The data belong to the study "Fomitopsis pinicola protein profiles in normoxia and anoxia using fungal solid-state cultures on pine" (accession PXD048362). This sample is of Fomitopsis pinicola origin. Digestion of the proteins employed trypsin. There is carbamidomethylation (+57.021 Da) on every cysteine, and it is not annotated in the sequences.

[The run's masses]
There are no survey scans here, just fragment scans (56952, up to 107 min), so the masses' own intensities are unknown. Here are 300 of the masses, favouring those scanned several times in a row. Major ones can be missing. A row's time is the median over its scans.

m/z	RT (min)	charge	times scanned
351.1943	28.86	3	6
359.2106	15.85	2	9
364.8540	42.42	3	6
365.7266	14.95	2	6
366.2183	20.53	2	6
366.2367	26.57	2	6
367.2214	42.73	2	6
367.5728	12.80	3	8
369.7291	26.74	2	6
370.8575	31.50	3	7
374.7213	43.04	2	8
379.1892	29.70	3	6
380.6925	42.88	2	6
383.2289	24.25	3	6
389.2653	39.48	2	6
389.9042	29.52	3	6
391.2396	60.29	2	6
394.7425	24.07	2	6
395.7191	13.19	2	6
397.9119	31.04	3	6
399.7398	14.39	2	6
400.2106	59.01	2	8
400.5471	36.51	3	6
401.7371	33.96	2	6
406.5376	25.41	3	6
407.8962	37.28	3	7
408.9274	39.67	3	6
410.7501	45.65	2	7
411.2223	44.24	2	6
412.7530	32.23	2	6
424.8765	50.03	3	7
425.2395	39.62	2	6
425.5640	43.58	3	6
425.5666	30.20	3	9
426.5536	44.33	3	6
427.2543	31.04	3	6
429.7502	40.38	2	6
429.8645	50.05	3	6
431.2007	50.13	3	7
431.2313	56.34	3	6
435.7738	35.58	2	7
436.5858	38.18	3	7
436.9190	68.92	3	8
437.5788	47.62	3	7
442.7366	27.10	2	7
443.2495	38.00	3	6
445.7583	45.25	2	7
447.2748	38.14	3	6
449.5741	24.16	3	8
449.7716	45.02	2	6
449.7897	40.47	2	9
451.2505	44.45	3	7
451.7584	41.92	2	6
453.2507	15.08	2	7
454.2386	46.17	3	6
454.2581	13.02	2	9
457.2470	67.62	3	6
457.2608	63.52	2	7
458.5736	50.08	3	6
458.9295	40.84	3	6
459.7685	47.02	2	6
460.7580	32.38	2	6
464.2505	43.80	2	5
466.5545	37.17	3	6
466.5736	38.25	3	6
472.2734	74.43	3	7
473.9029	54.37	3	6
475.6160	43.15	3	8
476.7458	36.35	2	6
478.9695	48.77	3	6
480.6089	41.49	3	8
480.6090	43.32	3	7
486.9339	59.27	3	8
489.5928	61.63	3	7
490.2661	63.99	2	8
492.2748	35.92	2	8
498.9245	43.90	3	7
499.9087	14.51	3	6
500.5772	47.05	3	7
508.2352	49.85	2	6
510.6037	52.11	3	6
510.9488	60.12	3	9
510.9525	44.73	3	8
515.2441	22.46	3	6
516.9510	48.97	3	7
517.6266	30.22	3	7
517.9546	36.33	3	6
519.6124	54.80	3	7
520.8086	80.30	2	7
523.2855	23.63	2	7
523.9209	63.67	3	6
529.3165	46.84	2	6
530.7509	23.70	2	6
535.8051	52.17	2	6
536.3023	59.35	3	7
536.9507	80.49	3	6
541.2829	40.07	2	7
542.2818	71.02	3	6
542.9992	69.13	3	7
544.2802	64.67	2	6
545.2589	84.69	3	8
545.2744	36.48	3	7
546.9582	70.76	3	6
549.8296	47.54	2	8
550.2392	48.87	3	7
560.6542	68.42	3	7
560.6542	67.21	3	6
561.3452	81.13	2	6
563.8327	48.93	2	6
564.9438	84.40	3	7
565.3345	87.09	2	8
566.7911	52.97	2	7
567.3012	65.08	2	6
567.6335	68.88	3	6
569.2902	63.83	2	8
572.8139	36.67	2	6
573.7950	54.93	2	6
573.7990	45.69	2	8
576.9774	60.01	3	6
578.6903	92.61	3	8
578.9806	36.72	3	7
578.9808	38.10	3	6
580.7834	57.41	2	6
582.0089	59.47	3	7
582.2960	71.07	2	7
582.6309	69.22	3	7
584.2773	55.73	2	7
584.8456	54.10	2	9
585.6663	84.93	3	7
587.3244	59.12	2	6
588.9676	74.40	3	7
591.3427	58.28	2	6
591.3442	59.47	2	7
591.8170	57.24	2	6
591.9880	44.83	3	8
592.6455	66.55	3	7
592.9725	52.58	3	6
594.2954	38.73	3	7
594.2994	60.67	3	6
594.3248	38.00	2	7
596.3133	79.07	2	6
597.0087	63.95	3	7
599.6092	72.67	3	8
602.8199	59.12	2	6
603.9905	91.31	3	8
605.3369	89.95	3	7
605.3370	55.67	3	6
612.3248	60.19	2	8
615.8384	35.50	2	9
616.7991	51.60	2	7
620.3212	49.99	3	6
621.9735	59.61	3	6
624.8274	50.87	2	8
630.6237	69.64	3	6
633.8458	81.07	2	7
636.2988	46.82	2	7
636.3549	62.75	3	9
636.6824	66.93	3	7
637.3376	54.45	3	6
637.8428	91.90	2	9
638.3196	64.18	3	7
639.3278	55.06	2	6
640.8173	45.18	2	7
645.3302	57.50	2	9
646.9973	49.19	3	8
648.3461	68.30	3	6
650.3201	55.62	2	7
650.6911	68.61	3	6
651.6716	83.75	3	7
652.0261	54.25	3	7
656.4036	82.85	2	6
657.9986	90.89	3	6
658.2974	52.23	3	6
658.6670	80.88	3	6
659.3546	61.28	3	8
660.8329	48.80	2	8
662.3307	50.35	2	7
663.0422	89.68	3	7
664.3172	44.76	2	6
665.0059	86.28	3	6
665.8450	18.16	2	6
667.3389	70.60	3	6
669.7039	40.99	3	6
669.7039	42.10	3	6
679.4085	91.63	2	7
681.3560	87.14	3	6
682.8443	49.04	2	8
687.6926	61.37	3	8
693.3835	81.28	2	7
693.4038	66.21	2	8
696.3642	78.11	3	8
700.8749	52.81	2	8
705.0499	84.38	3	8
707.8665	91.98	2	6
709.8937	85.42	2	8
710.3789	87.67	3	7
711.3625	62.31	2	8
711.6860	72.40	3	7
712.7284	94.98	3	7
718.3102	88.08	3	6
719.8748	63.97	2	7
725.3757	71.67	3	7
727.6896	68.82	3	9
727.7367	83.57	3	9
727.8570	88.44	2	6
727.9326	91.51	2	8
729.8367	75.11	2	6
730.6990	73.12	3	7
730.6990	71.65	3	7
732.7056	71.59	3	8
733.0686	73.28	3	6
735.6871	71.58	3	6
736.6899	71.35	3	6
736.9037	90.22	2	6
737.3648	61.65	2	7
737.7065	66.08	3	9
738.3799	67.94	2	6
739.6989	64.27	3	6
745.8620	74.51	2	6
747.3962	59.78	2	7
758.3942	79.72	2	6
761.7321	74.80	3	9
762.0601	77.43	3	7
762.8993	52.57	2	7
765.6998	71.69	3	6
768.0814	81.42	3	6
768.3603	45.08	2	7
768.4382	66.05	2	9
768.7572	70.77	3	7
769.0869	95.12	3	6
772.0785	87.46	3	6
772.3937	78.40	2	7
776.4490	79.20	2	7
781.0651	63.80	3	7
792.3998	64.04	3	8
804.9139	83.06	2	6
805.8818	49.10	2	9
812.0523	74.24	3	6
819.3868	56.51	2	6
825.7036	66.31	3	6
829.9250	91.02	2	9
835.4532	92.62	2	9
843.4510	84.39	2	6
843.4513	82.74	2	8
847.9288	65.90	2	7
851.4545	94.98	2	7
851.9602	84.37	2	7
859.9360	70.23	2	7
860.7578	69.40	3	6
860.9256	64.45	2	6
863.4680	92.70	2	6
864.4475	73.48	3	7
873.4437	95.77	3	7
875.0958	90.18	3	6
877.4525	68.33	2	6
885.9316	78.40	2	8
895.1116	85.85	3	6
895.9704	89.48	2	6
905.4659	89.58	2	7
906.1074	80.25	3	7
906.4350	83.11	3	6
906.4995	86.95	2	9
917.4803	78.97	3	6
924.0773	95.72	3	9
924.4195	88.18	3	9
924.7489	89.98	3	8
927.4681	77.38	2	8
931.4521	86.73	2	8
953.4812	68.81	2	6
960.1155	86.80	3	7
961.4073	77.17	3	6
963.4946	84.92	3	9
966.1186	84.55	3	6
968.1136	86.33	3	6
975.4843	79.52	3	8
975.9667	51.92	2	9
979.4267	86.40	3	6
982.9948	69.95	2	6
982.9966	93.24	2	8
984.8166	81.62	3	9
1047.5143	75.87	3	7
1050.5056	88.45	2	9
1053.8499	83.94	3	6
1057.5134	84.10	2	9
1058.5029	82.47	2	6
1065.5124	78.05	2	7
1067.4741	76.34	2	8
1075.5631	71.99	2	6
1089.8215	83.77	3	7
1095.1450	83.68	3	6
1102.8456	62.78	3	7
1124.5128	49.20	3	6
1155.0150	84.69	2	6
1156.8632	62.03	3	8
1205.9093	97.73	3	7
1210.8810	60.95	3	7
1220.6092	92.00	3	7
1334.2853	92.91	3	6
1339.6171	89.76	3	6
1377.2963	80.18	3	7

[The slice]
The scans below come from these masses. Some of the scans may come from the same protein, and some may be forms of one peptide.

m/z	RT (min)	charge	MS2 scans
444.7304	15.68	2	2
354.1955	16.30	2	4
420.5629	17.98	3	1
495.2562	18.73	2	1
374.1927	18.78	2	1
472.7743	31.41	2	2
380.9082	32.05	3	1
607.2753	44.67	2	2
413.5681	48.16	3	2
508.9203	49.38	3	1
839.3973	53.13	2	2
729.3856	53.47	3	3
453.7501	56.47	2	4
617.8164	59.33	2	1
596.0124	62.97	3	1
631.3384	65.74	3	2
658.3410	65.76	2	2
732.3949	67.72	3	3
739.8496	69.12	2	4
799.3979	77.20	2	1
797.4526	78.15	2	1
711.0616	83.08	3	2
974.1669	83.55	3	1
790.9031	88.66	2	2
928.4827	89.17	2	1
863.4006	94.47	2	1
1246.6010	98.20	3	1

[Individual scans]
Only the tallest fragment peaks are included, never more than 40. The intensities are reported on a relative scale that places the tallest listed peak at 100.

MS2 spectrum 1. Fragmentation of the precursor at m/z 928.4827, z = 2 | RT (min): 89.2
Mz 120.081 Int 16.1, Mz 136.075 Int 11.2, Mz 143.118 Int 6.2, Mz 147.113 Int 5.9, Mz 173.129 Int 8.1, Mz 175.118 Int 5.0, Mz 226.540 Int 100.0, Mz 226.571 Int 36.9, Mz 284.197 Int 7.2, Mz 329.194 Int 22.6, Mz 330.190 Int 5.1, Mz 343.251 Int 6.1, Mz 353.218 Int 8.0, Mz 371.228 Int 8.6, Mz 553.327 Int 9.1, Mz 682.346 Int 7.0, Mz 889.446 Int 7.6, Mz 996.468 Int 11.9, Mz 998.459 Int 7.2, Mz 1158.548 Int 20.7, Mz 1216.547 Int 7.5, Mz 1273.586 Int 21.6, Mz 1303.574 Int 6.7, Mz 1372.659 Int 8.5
Putative peptide: SILGLVDGPDAQVFDGPR (strong, 90%)
Protein: dihydroneopterin aldolase (FOMPIDRAFT_1132301, S8F0X9, Fomitopsis schrenkii)
Marked peaks: imm F (120.081) | a2 (173.129) | y1 (175.118) | internal-ILG (284.197) | y3 (329.194) | b4-H2O (353.218) | b4 (371.228) | y8 (889.446) | y11 (1158.548) | y12 (1273.586) | y13 (1372.659)

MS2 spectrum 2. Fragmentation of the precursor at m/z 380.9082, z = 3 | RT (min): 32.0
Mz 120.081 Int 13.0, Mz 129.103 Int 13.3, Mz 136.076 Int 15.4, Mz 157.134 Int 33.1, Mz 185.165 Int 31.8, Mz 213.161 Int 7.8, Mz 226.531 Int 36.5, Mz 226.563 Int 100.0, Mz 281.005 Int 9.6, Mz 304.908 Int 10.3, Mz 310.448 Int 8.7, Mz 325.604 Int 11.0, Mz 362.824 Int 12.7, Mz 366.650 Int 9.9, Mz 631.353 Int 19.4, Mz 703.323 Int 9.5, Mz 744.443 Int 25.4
Putative peptide: ALLVIEQARK (weak, 60%)
Protein: Uncharacterized protein (FOMPIDRAFT_1164916, S8E5Y8, Fomitopsis schrenkii), if the peptide is right
Marked peaks: y1-H2O (129.103) | a2 (157.134) | y5 (631.353) | y6 (744.443)

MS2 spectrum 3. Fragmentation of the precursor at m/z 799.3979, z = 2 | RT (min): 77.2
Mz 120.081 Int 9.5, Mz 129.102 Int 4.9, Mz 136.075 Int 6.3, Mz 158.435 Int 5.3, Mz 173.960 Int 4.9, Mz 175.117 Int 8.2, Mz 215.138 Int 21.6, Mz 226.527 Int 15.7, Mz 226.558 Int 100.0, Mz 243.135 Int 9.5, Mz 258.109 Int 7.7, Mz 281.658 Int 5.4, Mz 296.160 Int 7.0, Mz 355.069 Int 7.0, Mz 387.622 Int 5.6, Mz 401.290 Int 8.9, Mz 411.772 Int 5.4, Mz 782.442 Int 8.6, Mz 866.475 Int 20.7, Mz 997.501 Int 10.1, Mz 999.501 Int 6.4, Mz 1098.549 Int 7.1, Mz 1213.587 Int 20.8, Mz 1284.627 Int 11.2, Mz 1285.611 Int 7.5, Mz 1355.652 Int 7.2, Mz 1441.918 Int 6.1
Putative peptide: EIAADTMGTLFATTR (very strong, 99%)
Protein: Importin N-terminal domain-containing protein (FOMPIDRAFT_154393, S8FSV2, Fomitopsis schrenkii)
Marked peaks: imm F (120.081) | y1 (175.117) | a2 (215.138) | b2 (243.135) | internal-AAD (258.109) | b3-H2O (296.160) | y8 (866.475) | y9 (997.501) | y10 (1098.549) | y11 (1213.587) | y12 (1284.627) | y13 (1355.652)

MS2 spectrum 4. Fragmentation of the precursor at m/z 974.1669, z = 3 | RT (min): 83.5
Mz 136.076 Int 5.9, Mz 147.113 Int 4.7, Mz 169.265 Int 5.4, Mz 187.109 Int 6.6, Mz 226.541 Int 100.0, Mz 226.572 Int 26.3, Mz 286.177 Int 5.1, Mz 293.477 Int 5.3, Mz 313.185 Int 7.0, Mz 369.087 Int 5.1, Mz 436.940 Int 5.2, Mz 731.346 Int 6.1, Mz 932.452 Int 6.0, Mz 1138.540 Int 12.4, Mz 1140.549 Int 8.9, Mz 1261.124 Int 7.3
Putative peptide: SVVIGAIGSAAHASGDKFLPYFPNVMDR with an M+1 precursor (weak, 60%)
Protein: Importin N-terminal domain-containing protein (FOMPIDRAFT_154393, S8FSV2, Fomitopsis schrenkii), if the peptide is right
Marked peaks: imm Y (136.076) | b2 (187.109) | b3 (286.177) | y6 (731.346) | y9 (1138.540) | y21++ (1140.549) | y24++ (1261.124)

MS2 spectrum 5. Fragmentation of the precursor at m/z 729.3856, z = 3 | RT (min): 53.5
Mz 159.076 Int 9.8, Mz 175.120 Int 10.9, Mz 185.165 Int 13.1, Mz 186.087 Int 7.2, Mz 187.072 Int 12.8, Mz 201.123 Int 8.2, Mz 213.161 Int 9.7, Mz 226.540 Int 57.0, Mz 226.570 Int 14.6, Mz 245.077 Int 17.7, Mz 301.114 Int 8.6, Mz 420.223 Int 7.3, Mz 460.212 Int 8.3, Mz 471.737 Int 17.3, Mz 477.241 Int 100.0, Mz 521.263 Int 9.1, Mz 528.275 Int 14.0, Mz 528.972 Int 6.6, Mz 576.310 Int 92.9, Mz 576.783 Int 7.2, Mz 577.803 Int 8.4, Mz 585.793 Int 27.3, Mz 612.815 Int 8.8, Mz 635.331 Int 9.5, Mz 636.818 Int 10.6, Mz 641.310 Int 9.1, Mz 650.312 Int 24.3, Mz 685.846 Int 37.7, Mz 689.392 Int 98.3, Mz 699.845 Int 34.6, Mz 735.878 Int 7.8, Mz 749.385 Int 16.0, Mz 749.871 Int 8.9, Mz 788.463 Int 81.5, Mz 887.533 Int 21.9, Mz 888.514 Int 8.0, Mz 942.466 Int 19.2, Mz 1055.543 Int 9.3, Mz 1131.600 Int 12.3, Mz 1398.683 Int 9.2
Putative peptide: EDEDLRLAIELSLAEARSR (strong, 90%)
Protein: F-box domain-containing protein (DAEQUDRAFT_375983, A0A165P880, Daedalea quercina)
Marked peaks: y1 (175.120) | b2 (245.077) | b8++ (471.737) | b9++ (528.275) | b13++ (749.385) | b8 (942.466) | b9 (1055.543) | y10 (1131.600)

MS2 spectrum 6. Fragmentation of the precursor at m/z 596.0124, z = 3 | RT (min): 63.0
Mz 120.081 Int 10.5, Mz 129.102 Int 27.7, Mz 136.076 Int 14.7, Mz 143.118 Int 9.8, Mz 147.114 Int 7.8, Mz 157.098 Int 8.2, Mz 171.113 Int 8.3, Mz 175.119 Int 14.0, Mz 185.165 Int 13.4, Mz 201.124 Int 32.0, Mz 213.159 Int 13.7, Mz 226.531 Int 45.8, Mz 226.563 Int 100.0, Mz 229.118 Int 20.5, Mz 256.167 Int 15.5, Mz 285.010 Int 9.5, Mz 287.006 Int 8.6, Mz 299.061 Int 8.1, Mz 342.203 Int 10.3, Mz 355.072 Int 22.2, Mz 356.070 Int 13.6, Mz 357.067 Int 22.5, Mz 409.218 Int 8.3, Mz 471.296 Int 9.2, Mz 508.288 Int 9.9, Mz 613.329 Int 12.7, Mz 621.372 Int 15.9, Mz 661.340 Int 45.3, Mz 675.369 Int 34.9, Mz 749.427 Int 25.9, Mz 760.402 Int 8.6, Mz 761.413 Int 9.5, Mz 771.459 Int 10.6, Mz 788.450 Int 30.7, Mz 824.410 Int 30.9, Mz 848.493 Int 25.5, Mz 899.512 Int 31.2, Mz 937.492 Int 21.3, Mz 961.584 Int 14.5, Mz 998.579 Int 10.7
Putative peptide: RPLIYAGAGVLSSSLGPK (strong, 90%)
Protein: Acetolactate synthase (FOMPIDRAFT_1026064, S8DN20, Fomitopsis schrenkii)
Marked peaks: y1-H2O (129.102) | imm Y (136.076) | y1 (147.114) | b3-H2O++ (175.119) | y11++ (508.288) | y7 (675.369) | b7 (771.459) | y8 (788.450) | b9 (899.512) | b10 (998.579)
Further peaks fit a co-eluting peptide: EVIVQIVYAR, 2+, precursor 595.35. Ions: b2 (229.118) | b3 (342.203) | y3 (409.218) | y5 (621.372) | y6 (749.427) | y8 (961.584)

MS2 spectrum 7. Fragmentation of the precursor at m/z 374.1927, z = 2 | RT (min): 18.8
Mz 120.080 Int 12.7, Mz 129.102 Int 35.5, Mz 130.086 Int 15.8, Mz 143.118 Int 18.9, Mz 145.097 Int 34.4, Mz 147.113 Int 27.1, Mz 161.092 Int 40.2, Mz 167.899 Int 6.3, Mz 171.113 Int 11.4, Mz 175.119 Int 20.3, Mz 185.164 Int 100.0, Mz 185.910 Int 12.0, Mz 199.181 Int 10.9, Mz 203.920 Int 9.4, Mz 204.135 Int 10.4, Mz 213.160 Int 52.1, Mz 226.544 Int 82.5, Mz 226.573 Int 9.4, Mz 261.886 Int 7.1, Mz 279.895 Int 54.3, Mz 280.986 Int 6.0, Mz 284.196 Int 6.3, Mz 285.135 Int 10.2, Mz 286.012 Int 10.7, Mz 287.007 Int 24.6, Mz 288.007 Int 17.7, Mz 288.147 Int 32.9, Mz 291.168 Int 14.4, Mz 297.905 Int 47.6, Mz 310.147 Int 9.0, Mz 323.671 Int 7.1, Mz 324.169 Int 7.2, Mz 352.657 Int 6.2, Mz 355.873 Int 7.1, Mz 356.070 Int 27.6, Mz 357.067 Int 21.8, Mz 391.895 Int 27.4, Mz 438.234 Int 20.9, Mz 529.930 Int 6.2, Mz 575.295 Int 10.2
Putative peptide: TAHFSGK (very strong, 99%)
Protein: Uncharacterized protein (FOMPIDRAFT_1126211, S8FAD6, Fomitopsis schrenkii)
Marked peaks: imm F (120.080) | y1-H2O (129.102) | y1-NH3 (130.086) | a2 (145.097) | y1 (147.113) | y2 (204.135) | y5++ (288.147) | y3 (291.168) | b3 (310.147) | y6++ (323.671) | y4 (438.234) | y5 (575.295)

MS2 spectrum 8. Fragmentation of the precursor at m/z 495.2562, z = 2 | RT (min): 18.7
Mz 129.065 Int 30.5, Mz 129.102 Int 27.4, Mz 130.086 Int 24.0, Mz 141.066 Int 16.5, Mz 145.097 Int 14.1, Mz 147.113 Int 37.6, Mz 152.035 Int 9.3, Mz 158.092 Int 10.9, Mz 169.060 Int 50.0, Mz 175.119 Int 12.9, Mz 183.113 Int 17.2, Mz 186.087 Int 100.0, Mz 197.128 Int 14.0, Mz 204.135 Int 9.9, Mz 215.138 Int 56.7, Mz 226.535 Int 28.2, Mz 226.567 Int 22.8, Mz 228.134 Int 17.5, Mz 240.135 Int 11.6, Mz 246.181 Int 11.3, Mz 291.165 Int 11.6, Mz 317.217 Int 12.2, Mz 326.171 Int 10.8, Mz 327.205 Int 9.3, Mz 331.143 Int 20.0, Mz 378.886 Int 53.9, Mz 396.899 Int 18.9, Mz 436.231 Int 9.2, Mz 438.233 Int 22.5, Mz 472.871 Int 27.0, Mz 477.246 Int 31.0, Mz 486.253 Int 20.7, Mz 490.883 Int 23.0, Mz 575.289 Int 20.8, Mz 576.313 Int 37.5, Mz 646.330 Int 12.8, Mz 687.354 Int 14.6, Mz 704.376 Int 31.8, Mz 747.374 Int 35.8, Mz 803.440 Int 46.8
Relative to scan 7, the neutral mass is about 242.13 Da heavier. The peaks in common include scan 7's y1, y2, y3, y4 and y5.
Putative peptide: ELTAHFSGK (very strong, 99%)
Protein: Uncharacterized protein (FOMPIDRAFT_1126211, S8FAD6, Fomitopsis schrenkii)
Marked peaks: y1-H2O (129.102) | y1-NH3 (130.086) | y1 (147.113) | y2 (204.135) | a2 (215.138) | y3 (291.165) | b3-H2O (326.171) | y4 (438.233) | prec-H2O++ (486.253) | y5 (575.289) | y6 (646.330) | y7 (747.374)
Further peaks fit a co-eluting peptide: GQVQVCAVK, 2+, precursor 494.77. Ions: b2 (186.087) | y2 (246.181) | y3 (317.217) | y4 (477.246) | y5 (576.313) | y6 (704.376) | y7 (803.440)

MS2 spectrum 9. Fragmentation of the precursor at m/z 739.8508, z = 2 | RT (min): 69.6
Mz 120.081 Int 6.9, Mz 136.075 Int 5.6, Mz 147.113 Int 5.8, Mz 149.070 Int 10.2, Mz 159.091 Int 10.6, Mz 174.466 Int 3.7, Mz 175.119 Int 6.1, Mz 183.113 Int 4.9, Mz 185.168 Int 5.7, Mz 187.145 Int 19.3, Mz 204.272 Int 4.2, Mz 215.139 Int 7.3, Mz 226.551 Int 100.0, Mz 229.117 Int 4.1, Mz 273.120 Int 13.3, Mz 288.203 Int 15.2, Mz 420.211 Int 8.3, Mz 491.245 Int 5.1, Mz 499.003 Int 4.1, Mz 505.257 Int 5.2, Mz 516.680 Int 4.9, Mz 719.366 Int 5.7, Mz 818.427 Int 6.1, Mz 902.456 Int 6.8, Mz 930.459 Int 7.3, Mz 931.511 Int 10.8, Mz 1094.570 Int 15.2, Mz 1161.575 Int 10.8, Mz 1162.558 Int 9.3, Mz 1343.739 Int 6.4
Putative peptide: WMSATAEDALDLR (strong, 90%)
Protein: Uncharacterized protein (FOMPIDRAFT_1126211, S8FAD6, Fomitopsis schrenkii)
Marked peaks: imm W (159.091) | y1 (175.119) | y2 (288.203) | y8 (902.456) | y11 (1161.575)
Further peaks fit a co-eluting peptide: TGNLYLVDLAGSEK, 2+, precursor 740.39. Ions: y1 (147.113) | b3 (273.120) | y4 (420.211) | y5 (491.245) | y8 (818.427) | y9 (931.511) | y10 (1094.570)

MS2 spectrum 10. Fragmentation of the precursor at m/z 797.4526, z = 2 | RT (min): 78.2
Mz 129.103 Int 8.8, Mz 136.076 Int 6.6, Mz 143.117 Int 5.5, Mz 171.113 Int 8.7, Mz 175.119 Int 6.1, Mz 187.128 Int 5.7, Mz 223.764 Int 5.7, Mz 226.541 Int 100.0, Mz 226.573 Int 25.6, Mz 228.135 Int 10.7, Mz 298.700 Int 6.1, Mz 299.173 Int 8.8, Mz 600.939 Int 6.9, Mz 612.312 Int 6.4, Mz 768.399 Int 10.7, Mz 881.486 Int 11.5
Putative peptide: NLALSTIIGVNPPER (strong, 90%)
Protein: dihydroneopterin aldolase (FOMPIDRAFT_1132301, S8F0X9, Fomitopsis schrenkii)
Marked peaks: y1 (175.119) | b2 (228.135) | b3 (299.173) | y5 (612.312) | y7 (768.399) | y8 (881.486)

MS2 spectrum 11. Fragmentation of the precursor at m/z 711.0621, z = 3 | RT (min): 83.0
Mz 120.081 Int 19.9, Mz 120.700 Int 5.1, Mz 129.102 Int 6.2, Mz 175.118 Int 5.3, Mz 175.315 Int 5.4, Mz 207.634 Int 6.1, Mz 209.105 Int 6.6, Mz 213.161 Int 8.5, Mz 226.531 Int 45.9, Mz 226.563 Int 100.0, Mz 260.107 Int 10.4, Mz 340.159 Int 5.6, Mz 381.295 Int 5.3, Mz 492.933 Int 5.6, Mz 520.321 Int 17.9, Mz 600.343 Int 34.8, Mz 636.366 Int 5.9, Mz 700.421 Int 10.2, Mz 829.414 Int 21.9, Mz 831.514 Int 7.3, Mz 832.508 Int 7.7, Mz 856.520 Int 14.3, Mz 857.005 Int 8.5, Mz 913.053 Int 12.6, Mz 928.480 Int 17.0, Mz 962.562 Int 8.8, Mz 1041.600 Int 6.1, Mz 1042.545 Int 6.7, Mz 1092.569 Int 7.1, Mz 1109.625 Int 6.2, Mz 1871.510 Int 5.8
Putative peptide: HAVLVPTIMQLVNDPVTQR (strong, 90%)
Protein: Importin N-terminal domain-containing protein (FOMPIDRAFT_154393, S8FSV2, Fomitopsis schrenkii)
Marked peaks: y1 (175.118) | b2 (209.105) | b5 (520.321) | y5 (600.343) | b7-H2O (700.421) | y7 (829.414) | b8 (831.514) | y8 (928.480)

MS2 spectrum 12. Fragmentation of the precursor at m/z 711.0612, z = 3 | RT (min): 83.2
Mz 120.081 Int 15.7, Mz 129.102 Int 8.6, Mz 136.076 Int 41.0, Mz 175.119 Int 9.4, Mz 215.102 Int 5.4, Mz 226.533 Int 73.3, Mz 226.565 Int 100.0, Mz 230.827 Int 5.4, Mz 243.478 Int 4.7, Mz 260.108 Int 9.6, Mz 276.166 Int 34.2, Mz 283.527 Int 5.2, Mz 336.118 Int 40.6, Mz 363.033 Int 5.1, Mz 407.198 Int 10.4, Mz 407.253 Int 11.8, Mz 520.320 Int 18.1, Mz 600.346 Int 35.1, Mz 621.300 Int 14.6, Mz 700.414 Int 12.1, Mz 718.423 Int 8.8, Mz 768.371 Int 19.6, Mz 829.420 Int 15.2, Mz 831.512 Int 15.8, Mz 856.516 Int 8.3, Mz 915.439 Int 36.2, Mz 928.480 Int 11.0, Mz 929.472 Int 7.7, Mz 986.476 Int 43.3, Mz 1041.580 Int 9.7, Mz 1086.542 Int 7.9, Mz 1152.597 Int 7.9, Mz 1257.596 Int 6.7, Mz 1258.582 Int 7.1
The same precursor as scan 11 and at about the same time. Recurring here: scan 11's b5, b8, y1, y5, y7 and y8.
Putative peptide: HAVLVPTIMQLVNDPVTQR (strong, 90%)
Protein: Importin N-terminal domain-containing protein (FOMPIDRAFT_154393, S8FSV2, Fomitopsis schrenkii)
Marked peaks: y1 (175.119) | b8-H2O++ (407.253) | b5 (520.320) | y5 (600.346) | b7-H2O (700.414) | b7 (718.423) | y7 (829.420) | b8 (831.512) | y8 (928.480) | y9 (1041.580) | y10-NH3 (1152.597)
Further peaks fit a co-eluting peptide: YGDVAFFVMDTR, 2+, precursor 710.83. Ions: y2 (276.166) | b3 (336.118) | y5 (621.300) | y6 (768.371) | y7 (915.439) | y8 (986.476) | y11 (1257.596)

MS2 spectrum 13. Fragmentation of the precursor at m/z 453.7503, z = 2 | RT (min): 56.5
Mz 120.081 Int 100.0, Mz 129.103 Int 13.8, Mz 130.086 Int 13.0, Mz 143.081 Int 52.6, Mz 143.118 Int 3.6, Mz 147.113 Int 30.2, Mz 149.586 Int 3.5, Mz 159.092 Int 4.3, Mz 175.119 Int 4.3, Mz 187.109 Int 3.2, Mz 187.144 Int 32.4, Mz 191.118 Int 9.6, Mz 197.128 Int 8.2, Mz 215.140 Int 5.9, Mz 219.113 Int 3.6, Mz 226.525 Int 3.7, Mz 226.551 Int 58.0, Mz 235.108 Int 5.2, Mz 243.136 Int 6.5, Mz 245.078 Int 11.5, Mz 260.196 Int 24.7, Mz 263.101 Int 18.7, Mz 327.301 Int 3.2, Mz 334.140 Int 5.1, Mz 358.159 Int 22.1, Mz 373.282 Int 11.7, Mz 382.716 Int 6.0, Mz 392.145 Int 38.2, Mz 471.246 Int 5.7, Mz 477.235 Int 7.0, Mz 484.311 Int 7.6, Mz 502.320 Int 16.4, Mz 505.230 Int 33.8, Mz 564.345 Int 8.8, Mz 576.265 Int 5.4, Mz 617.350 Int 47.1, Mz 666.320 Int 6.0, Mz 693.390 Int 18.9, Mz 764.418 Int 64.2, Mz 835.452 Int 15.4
Putative peptide: AAFDELIK (very strong, 99%)
Protein: Uncharacterized protein (FOMPIDRAFT_1126211, S8FAD6, Fomitopsis schrenkii)
Marked peaks: imm F (120.081) | y1-H2O (129.103) | y1-NH3 (130.086) | b2 (143.081) | y1 (147.113) | internal-AF-CO (191.118) | internal-EL-CO (215.140) | internal-AF (219.113) | internal-FD-CO (235.108) | internal-EL (243.136) | internal-DE (245.078) | y2 (260.196) | internal-FD (263.101) | internal-AFD (334.140) | internal-DEL (358.159) | y3 (373.282) | y6++ (382.716) | internal-FDE (392.145) | internal-DELI (471.246) | y4-H2O (484.311) | y4 (502.320) | internal-FDEL (505.230) | y5 (617.350) | y6 (764.418) | y7 (835.452)

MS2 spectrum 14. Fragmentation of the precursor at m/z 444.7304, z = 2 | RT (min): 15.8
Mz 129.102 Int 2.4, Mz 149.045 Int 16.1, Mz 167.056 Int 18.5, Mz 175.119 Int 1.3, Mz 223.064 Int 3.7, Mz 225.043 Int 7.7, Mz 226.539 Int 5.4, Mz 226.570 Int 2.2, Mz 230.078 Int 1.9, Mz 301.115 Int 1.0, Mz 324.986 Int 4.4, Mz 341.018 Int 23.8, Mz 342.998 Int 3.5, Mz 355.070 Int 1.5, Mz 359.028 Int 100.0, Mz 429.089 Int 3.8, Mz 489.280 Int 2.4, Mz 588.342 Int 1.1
Putative peptide: DNAVGAVSR (strong, 90%)
Protein: Importin N-terminal domain-containing protein (FOMPIDRAFT_154393, S8FSV2, Fomitopsis schrenkii)
Marked peaks: y1 (175.119) | b2 (230.078) | b3 (301.115) | y5 (489.280) | y6 (588.342)

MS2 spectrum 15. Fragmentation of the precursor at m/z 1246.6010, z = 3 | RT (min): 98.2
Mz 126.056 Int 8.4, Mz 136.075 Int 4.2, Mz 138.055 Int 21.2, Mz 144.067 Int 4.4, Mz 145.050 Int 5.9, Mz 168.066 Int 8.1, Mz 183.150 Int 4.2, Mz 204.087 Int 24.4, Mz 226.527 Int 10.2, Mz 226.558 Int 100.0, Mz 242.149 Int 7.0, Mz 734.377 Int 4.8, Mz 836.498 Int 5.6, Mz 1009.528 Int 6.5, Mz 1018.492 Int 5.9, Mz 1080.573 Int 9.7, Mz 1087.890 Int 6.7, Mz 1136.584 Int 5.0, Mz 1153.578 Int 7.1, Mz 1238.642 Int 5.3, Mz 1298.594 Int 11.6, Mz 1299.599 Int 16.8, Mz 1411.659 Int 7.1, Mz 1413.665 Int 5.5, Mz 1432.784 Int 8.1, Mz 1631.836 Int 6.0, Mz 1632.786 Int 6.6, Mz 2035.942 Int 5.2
Putative peptide: SVFAVSAHPIAPIAASGGEDDLGYIWDYTTGDEIAK with an M+1 precursor (weak, 60%)
Protein: Uncharacterized protein (FOMPIDRAFT_1039482, S8EN00, Fomitopsis schrenkii), if the peptide is right
Marked peaks: imm Y (136.075) | b10 (1009.528) | b11 (1080.573) | y11 (1298.594) | y11 M+1 (1299.599) | y12 (1411.659) | b15 (1432.784)

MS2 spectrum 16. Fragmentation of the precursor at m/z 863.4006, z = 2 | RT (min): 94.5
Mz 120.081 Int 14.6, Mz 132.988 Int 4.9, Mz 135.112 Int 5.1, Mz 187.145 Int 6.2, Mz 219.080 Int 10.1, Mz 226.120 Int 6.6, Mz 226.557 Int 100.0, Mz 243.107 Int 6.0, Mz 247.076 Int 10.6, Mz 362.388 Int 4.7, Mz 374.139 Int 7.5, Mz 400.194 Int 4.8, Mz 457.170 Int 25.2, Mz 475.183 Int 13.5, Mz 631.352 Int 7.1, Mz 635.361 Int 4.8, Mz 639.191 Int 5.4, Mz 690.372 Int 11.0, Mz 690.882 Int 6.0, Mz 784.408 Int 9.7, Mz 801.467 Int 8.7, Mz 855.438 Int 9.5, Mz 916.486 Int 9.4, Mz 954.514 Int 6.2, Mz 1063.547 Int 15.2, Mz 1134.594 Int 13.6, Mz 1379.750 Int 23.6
Putative peptide: DMMDVAFDGIQIGSAR (strong, 90%)
Protein: Importin N-terminal domain-containing protein (FOMPIDRAFT_154393, S8FSV2, Fomitopsis schrenkii)
Marked peaks: imm F (120.081) | a2 (219.080) | b2 (247.076) | y6 (631.352) | y8 (801.467) | y9 (916.486) | y10 (1063.547) | y11 (1134.594)

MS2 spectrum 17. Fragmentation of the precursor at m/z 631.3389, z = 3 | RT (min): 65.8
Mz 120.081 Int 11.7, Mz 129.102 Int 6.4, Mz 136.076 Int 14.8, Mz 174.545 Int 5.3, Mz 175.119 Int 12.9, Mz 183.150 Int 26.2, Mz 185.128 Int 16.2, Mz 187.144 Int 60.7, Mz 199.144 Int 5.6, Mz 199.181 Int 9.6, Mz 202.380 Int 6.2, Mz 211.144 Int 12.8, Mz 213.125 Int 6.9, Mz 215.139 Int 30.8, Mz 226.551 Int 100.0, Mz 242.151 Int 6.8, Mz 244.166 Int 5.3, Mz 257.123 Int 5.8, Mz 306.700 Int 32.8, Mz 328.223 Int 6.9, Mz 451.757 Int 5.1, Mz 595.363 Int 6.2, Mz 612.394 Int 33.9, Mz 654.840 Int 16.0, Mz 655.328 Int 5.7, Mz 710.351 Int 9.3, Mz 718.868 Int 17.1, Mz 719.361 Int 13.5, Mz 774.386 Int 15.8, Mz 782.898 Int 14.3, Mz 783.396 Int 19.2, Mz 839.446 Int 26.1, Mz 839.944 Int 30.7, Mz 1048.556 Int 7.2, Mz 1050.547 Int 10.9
Putative peptide: TLIQQYFSSPDPALRR (strong, 90%)
Protein: Importin N-terminal domain-containing protein (FOMPIDRAFT_154393, S8FSV2, Fomitopsis schrenkii)
Marked peaks: imm F (120.081) | imm Y (136.076) | y1 (175.119) | internal-AL (185.128) | a2 (187.144) | b2 (215.139) | internal-IQ (242.151) | internal-QQ (257.123) | y5++ (306.700) | b3 (328.223) | y5-NH3 (595.363) | y5 (612.394) | y11++ (654.840) | y12-NH3++ (710.351) | y12++ (718.868) | y13-NH3++ (774.386) | y13++ (782.898) | y13++ M+1 (783.396) | y14++ (839.446) | y14++ M+1 (839.944)

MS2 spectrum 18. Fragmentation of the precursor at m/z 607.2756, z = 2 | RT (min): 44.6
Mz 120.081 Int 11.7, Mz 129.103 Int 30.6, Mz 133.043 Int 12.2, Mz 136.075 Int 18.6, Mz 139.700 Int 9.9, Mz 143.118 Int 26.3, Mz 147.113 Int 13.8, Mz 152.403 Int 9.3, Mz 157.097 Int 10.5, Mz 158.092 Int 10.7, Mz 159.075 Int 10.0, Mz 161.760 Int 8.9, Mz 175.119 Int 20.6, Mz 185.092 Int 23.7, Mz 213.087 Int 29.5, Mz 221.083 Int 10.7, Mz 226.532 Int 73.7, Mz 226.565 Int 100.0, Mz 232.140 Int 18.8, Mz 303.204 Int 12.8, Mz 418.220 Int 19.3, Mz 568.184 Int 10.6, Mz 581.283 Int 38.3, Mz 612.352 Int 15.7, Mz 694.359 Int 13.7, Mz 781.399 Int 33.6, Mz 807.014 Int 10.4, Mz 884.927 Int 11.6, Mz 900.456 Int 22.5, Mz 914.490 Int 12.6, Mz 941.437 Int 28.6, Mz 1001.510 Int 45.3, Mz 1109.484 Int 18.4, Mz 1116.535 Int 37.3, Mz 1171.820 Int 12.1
Putative peptide: NGTCSLYWGR (very strong, 99%)
Protein: Uncharacterized protein (FOMPIDRAFT_1126211, S8FAD6, Fomitopsis schrenkii)
Marked peaks: imm C(cam) (133.043) | imm Y (136.075) | y1-NH3 (158.092) | y1 (175.119) | y2 (232.140) | y3 (418.220) | y4 (581.283) | y6 (781.399) | y7 (941.437)

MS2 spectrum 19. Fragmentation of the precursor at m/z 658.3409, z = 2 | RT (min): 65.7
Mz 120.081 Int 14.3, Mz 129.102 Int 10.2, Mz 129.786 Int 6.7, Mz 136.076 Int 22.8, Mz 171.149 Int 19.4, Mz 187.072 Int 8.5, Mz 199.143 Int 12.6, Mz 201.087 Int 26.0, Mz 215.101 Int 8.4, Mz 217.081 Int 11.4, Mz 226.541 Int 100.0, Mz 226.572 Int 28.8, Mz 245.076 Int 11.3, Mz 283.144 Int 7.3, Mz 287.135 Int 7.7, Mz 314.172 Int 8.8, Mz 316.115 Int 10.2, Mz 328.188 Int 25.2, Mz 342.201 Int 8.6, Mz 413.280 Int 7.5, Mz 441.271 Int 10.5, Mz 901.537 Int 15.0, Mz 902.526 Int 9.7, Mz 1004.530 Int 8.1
Putative peptide: VVEIISQAAADEA (moderate, 80%)
Protein: Uncharacterized protein (FOMPIDRAFT_1126211, S8FAD6, Fomitopsis schrenkii), if the peptide is right
Marked peaks: a2 (171.149) | b2 (199.143) | y2-H2O (201.087) | internal-SQA (287.135) | y3-H2O (316.115) | b3 (328.188) | internal-VEI (342.201) | b4 (441.271)

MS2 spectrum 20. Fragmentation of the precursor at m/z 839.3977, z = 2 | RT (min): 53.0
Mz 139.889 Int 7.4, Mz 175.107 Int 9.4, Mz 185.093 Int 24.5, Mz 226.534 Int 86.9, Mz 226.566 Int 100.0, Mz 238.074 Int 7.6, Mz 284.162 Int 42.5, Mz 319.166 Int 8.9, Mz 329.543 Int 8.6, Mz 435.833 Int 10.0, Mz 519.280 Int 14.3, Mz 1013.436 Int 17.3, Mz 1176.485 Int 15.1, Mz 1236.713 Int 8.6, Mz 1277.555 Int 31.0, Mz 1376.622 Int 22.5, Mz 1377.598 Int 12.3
Putative peptide: TTVVTYDDTYSLGDK (strong, 90%)
Protein: GH18 domain-containing protein (FOMPIDRAFT_85940, S8EC79, Fomitopsis schrenkii)
Marked peaks: a2 (175.107) | b2-H2O (185.093) | b3-H2O (284.162) | y3 (319.166) | y5 (519.280) | y9 (1013.436) | y10 (1176.485) | y11 (1277.555) | y12 (1376.622)

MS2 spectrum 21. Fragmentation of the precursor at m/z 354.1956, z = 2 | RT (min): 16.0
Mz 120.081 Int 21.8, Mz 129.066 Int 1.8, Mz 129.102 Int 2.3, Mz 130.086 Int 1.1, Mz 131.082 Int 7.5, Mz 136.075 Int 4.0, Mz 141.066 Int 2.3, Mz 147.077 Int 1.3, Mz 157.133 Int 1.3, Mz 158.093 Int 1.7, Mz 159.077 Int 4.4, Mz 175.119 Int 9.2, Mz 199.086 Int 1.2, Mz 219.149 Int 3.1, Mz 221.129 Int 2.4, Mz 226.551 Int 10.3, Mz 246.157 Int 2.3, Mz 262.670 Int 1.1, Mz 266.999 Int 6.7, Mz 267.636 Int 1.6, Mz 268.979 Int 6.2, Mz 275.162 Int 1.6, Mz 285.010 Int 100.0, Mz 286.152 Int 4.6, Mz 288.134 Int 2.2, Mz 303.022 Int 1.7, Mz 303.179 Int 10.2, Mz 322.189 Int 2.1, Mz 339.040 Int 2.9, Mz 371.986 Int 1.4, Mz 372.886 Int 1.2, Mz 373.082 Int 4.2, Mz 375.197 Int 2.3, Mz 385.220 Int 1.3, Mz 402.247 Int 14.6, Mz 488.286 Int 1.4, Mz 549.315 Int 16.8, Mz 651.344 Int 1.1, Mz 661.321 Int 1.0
Putative peptide: SAFVAGR (very weak, 30%); else SAVFAGR (very weak, 25%)
The peaks leave doubt about the order of one residue pair.
Marked peaks for the first candidate: imm F (120.081) | a2 (131.082) | b2-H2O (141.066) | y1-NH3 (158.093) | b2 (159.077) | y1 (175.119) | y5++ (275.162) | y3-NH3 (286.152) | b3-H2O (288.134) | y3 (303.179) | y4-NH3 (385.220) | y4 (402.247) | y5 (549.315)

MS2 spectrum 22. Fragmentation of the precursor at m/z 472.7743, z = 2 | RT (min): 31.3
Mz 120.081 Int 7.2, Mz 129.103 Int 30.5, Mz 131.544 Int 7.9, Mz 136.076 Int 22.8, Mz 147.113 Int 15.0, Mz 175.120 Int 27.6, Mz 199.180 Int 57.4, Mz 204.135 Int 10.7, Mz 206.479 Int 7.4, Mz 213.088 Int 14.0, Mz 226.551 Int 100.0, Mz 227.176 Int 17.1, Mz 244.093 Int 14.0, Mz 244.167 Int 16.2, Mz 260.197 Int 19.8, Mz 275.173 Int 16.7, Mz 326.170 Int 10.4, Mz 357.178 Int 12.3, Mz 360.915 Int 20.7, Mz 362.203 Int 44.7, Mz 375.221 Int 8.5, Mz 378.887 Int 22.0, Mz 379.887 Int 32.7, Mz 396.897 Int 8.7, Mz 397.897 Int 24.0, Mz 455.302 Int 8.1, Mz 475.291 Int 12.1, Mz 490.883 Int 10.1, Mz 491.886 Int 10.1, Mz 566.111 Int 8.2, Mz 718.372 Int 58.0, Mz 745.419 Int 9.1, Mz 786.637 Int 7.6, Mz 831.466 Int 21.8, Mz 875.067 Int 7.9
Putative peptide: ILDQISAGK (very strong, 99%)
Protein: Uncharacterized protein (FOMPIDRAFT_1126211, S8FAD6, Fomitopsis schrenkii)
Marked peaks: y1-H2O (129.103) | y1 (147.113) | a2 (199.180) | y2 (204.135) | b2 (227.176) | y3 (275.173) | internal-LDQ (357.178) | y4 (362.203) | y5 (475.291) | y7 (718.372) | y8 (831.466)

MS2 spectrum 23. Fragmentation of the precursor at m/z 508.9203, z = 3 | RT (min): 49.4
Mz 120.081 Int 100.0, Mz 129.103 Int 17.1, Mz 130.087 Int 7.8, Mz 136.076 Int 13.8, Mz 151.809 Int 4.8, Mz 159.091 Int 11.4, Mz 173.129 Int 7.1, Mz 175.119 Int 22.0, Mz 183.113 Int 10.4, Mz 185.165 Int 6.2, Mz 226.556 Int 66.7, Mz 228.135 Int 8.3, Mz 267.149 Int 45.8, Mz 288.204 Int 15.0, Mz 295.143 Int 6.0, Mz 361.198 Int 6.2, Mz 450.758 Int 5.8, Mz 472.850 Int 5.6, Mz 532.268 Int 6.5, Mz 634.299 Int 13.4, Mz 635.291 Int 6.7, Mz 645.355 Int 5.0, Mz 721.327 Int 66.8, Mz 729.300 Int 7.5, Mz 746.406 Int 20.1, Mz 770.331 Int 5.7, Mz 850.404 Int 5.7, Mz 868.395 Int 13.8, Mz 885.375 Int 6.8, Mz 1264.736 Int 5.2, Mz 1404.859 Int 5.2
Putative peptide: no confident match

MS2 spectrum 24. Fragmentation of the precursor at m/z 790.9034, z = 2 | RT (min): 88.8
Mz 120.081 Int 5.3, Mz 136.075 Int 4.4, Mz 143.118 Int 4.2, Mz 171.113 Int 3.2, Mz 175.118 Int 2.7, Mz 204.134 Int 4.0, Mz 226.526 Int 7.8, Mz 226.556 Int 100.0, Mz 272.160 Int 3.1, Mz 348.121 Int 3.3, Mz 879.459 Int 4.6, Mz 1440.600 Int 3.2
Putative peptide: GITMDAIGTFAEAVGK (strong, 90%)
Protein: Importin N-terminal domain-containing protein (FOMPIDRAFT_154393, S8FSV2, Fomitopsis schrenkii)
Marked peaks: imm F (120.081) | a2 (143.118) | b2 (171.113) | y2 (204.134) | b3 (272.160) | y9 (879.459)

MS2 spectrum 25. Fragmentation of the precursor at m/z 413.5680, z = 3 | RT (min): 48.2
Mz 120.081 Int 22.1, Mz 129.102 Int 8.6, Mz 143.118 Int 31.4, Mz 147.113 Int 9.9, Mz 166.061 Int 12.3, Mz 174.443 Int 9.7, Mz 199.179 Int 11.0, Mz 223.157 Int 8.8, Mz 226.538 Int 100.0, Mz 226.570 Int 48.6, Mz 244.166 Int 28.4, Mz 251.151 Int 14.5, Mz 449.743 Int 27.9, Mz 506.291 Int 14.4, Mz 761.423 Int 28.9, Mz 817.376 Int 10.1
Putative peptide: GGIIHFEIQPK (strong, 95%)
Protein: Acetolactate synthase (FOMPIDRAFT_1026064, S8DN20, Fomitopsis schrenkii)
Marked peaks: imm F (120.081) | y1-H2O (129.102) | y1 (147.113) | y2 (244.166) | y7++ (449.743) | y8++ (506.291) | y6 (761.423)

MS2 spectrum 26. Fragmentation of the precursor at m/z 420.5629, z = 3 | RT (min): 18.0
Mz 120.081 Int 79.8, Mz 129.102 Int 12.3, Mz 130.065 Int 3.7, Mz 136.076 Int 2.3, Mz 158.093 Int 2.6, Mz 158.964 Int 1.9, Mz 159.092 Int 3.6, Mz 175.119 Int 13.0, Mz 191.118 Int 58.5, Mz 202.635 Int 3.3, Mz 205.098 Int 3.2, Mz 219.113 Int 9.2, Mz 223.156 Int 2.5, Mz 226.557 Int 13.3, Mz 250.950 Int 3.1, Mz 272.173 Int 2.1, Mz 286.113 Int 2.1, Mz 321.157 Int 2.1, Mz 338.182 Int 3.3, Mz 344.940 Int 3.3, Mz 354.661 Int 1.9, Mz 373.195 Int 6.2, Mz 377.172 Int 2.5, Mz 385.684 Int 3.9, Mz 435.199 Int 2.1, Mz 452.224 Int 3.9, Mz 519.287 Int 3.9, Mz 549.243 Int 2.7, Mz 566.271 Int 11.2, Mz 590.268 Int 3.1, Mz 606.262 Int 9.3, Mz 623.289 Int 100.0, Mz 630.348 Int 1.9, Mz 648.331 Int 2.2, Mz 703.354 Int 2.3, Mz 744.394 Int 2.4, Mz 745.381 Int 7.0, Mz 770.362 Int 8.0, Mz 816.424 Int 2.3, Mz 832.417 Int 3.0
Putative peptide: KIWSPEDTKR (strong, 90%)
Protein: Uncharacterized protein (FOMPIDRAFT_1126211, S8FAD6, Fomitopsis schrenkii)
Marked peaks: y1-NH3 (158.093) | imm W (159.092) | y1 (175.119) | y3++ (202.635) | y6++ (373.195) | y4 (519.287) | y5 (648.331) | y6 (745.381) | y7 (832.417)
Further peaks fit a co-eluting peptide: AFGNNYR, 2+, precursor 421.20. Ions: b2 (219.113) | y2 (338.182) | y3 (452.224) | y4 (566.271) | y5 (623.289) | y6 (770.362)

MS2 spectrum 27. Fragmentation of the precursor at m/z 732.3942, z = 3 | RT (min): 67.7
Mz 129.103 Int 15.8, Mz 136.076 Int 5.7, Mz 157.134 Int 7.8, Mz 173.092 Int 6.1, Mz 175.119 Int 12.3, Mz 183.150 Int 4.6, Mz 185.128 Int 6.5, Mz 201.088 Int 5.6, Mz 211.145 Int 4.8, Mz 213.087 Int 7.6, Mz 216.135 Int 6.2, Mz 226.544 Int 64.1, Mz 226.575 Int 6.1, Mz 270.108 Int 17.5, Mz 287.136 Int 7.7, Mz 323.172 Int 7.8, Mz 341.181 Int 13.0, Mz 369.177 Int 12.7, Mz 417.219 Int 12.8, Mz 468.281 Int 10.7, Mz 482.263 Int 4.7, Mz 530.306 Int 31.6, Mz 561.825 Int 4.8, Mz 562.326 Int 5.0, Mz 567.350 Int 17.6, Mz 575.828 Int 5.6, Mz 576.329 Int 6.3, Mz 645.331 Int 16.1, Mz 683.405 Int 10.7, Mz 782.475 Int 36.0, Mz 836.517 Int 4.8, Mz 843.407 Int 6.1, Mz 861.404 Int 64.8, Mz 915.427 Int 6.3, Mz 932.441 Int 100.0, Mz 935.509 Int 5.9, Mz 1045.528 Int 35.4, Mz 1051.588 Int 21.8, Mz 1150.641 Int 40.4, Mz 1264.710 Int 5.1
Putative peptide: SKPLSGLVPDGVIAESDLQNR (very strong, 99%)
Protein: Uncharacterized protein (FOMPIDRAFT_1126211, S8FAD6, Fomitopsis schrenkii)
Marked peaks: internal-IA-CO (157.134) | internal-AE-CO (173.092) | y1 (175.119) | internal-PL-CO (183.150) | internal-IA (185.128) | internal-AE (201.088) | internal-PL (211.145) | internal-PD (213.087) | b2 (216.135) | internal-PDG (270.108) | y5++ (323.172) | internal-VPDG (369.177) | y3 (417.219) | internal-PLSGL (468.281) | internal-PDGVI (482.263) | y4 (530.306) | internal-PLSGLV (567.350) | b12++ (575.828) | b12++ M+1 (576.329) | y5 (645.331) | b7 (683.405) | b8 (782.475) | y7-H2O (843.407) | y7 (861.404) | y8-NH3 (915.427) | y8 (932.441) | y9 (1045.528) | b11 (1051.588) | b12 (1150.641)

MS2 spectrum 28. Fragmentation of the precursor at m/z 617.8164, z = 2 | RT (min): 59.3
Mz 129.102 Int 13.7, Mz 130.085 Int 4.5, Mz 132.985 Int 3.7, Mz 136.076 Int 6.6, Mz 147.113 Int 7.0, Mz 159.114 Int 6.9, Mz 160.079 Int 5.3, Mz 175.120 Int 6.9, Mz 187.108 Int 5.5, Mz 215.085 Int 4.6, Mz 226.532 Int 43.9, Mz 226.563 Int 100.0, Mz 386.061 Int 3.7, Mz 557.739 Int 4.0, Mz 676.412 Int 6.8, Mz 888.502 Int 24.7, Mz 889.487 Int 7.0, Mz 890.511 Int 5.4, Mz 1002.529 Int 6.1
Putative peptide: MTNPDFVALAR (strong, 90%)
Protein: Acetolactate synthase (FOMPIDRAFT_1026064, S8DN20, Fomitopsis schrenkii)
Marked peaks: y1 (175.120) | b2-H2O (215.085) | y6 (676.412) | y8 (888.502) | y9 (1002.529)

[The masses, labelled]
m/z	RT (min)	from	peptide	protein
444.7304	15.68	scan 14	DNAVGAVSR	Importin N-terminal domain-containing protein (S8FSV2)
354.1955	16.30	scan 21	SAFVAGR (only a guess)	-
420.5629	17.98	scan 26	KIWSPEDTKR	Uncharacterized protein (S8FAD6)
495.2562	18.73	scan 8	ELTAHFSGK	Uncharacterized protein (S8FAD6)
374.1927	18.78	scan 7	TAHFSGK	Uncharacterized protein (S8FAD6)
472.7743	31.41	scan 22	ILDQISAGK	Uncharacterized protein (S8FAD6)
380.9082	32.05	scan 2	ALLVIEQARK (uncertain)	Uncharacterized protein (S8E5Y8), if the peptide is right
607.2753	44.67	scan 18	NGTCSLYWGR	Uncharacterized protein (S8FAD6)
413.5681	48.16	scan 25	GGIIHFEIQPK	Acetolactate synthase (S8DN20)
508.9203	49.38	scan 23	unknown	-
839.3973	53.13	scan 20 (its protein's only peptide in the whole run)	TTVVTYDDTYSLGDK	GH18 domain-containing protein (S8EC79) (rests on one peptide)
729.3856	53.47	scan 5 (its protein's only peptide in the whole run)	EDEDLRLAIELSLAEARSR	F-box domain-containing protein (A0A165P880) (rests on one peptide)
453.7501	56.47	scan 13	AAFDELIK	Uncharacterized protein (S8FAD6)
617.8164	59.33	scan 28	MTNPDFVALAR	Acetolactate synthase (S8DN20)
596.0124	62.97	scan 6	RPLIYAGAGVLSSSLGPK	Acetolactate synthase (S8DN20)
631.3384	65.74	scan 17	TLIQQYFSSPDPALRR	Importin N-terminal domain-containing protein (S8FSV2)
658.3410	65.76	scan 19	VVEIISQAAADEA (uncertain)	Uncharacterized protein (S8FAD6), if the peptide is right
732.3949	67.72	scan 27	SKPLSGLVPDGVIAESDLQNR	Uncharacterized protein (S8FAD6)
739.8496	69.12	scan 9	WMSATAEDALDLR	Uncharacterized protein (S8FAD6)
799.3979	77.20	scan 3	EIAADTMGTLFATTR	Importin N-terminal domain-containing protein (S8FSV2)
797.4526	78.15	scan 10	NLALSTIIGVNPPER	dihydroneopterin aldolase (S8F0X9)
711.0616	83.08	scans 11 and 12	HAVLVPTIMQLVNDPVTQR	Importin N-terminal domain-containing protein (S8FSV2)
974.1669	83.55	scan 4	SVVIGAIGSAAHASGDKFLPYFPNVMDR with an M+1 precursor (uncertain)	Importin N-terminal domain-containing protein (S8FSV2), if the peptide is right
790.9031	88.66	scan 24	GITMDAIGTFAEAVGK	Importin N-terminal domain-containing protein (S8FSV2)
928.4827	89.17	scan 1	SILGLVDGPDAQVFDGPR	dihydroneopterin aldolase (S8F0X9)
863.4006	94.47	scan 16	DMMDVAFDGIQIGSAR	Importin N-terminal domain-containing protein (S8FSV2)
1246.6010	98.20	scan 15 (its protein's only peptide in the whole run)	SVFAVSAHPIAPIAASGGEDDLGYIWDYTTGDEIAK with an M+1 precursor (uncertain)	Uncharacterized protein (S8EN00), if the peptide is right (rests on one peptide)

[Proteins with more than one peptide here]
- Scans 1 and 10: 2 peptides of dihydroneopterin aldolase (FOMPIDRAFT_1132301, S8F0X9, Fomitopsis schrenkii). These scans cover residues 70-87 and 150-164 of its 258 residues.
- Scans 3, 11, 12, 14, 16, 17 and 24: 6 peptides of Importin N-terminal domain-containing protein (FOMPIDRAFT_154393, S8FSV2, Fomitopsis schrenkii). These scans cover residues 351-366, 428-446, 532-547, 556-571, 672-686 and 968-976 of its 1083 residues. Scan 4 may belong here too.
- Scans 6, 25 and 28: 3 peptides of Acetolactate synthase (FOMPIDRAFT_1026064, S8DN20, Fomitopsis schrenkii). These scans cover residues 297-314, 397-407 and 597-607 of its 681 residues.
- Scans 7, 8, 9, 13, 18, 22, 26 and 27: 8 peptides of Uncharacterized protein (FOMPIDRAFT_1126211, S8FAD6, Fomitopsis schrenkii). These scans cover residues 141-163, 208-216, 246-253, 256-276, 280-289 and 468-476 of its 528 residues. Scan 19 may belong here too.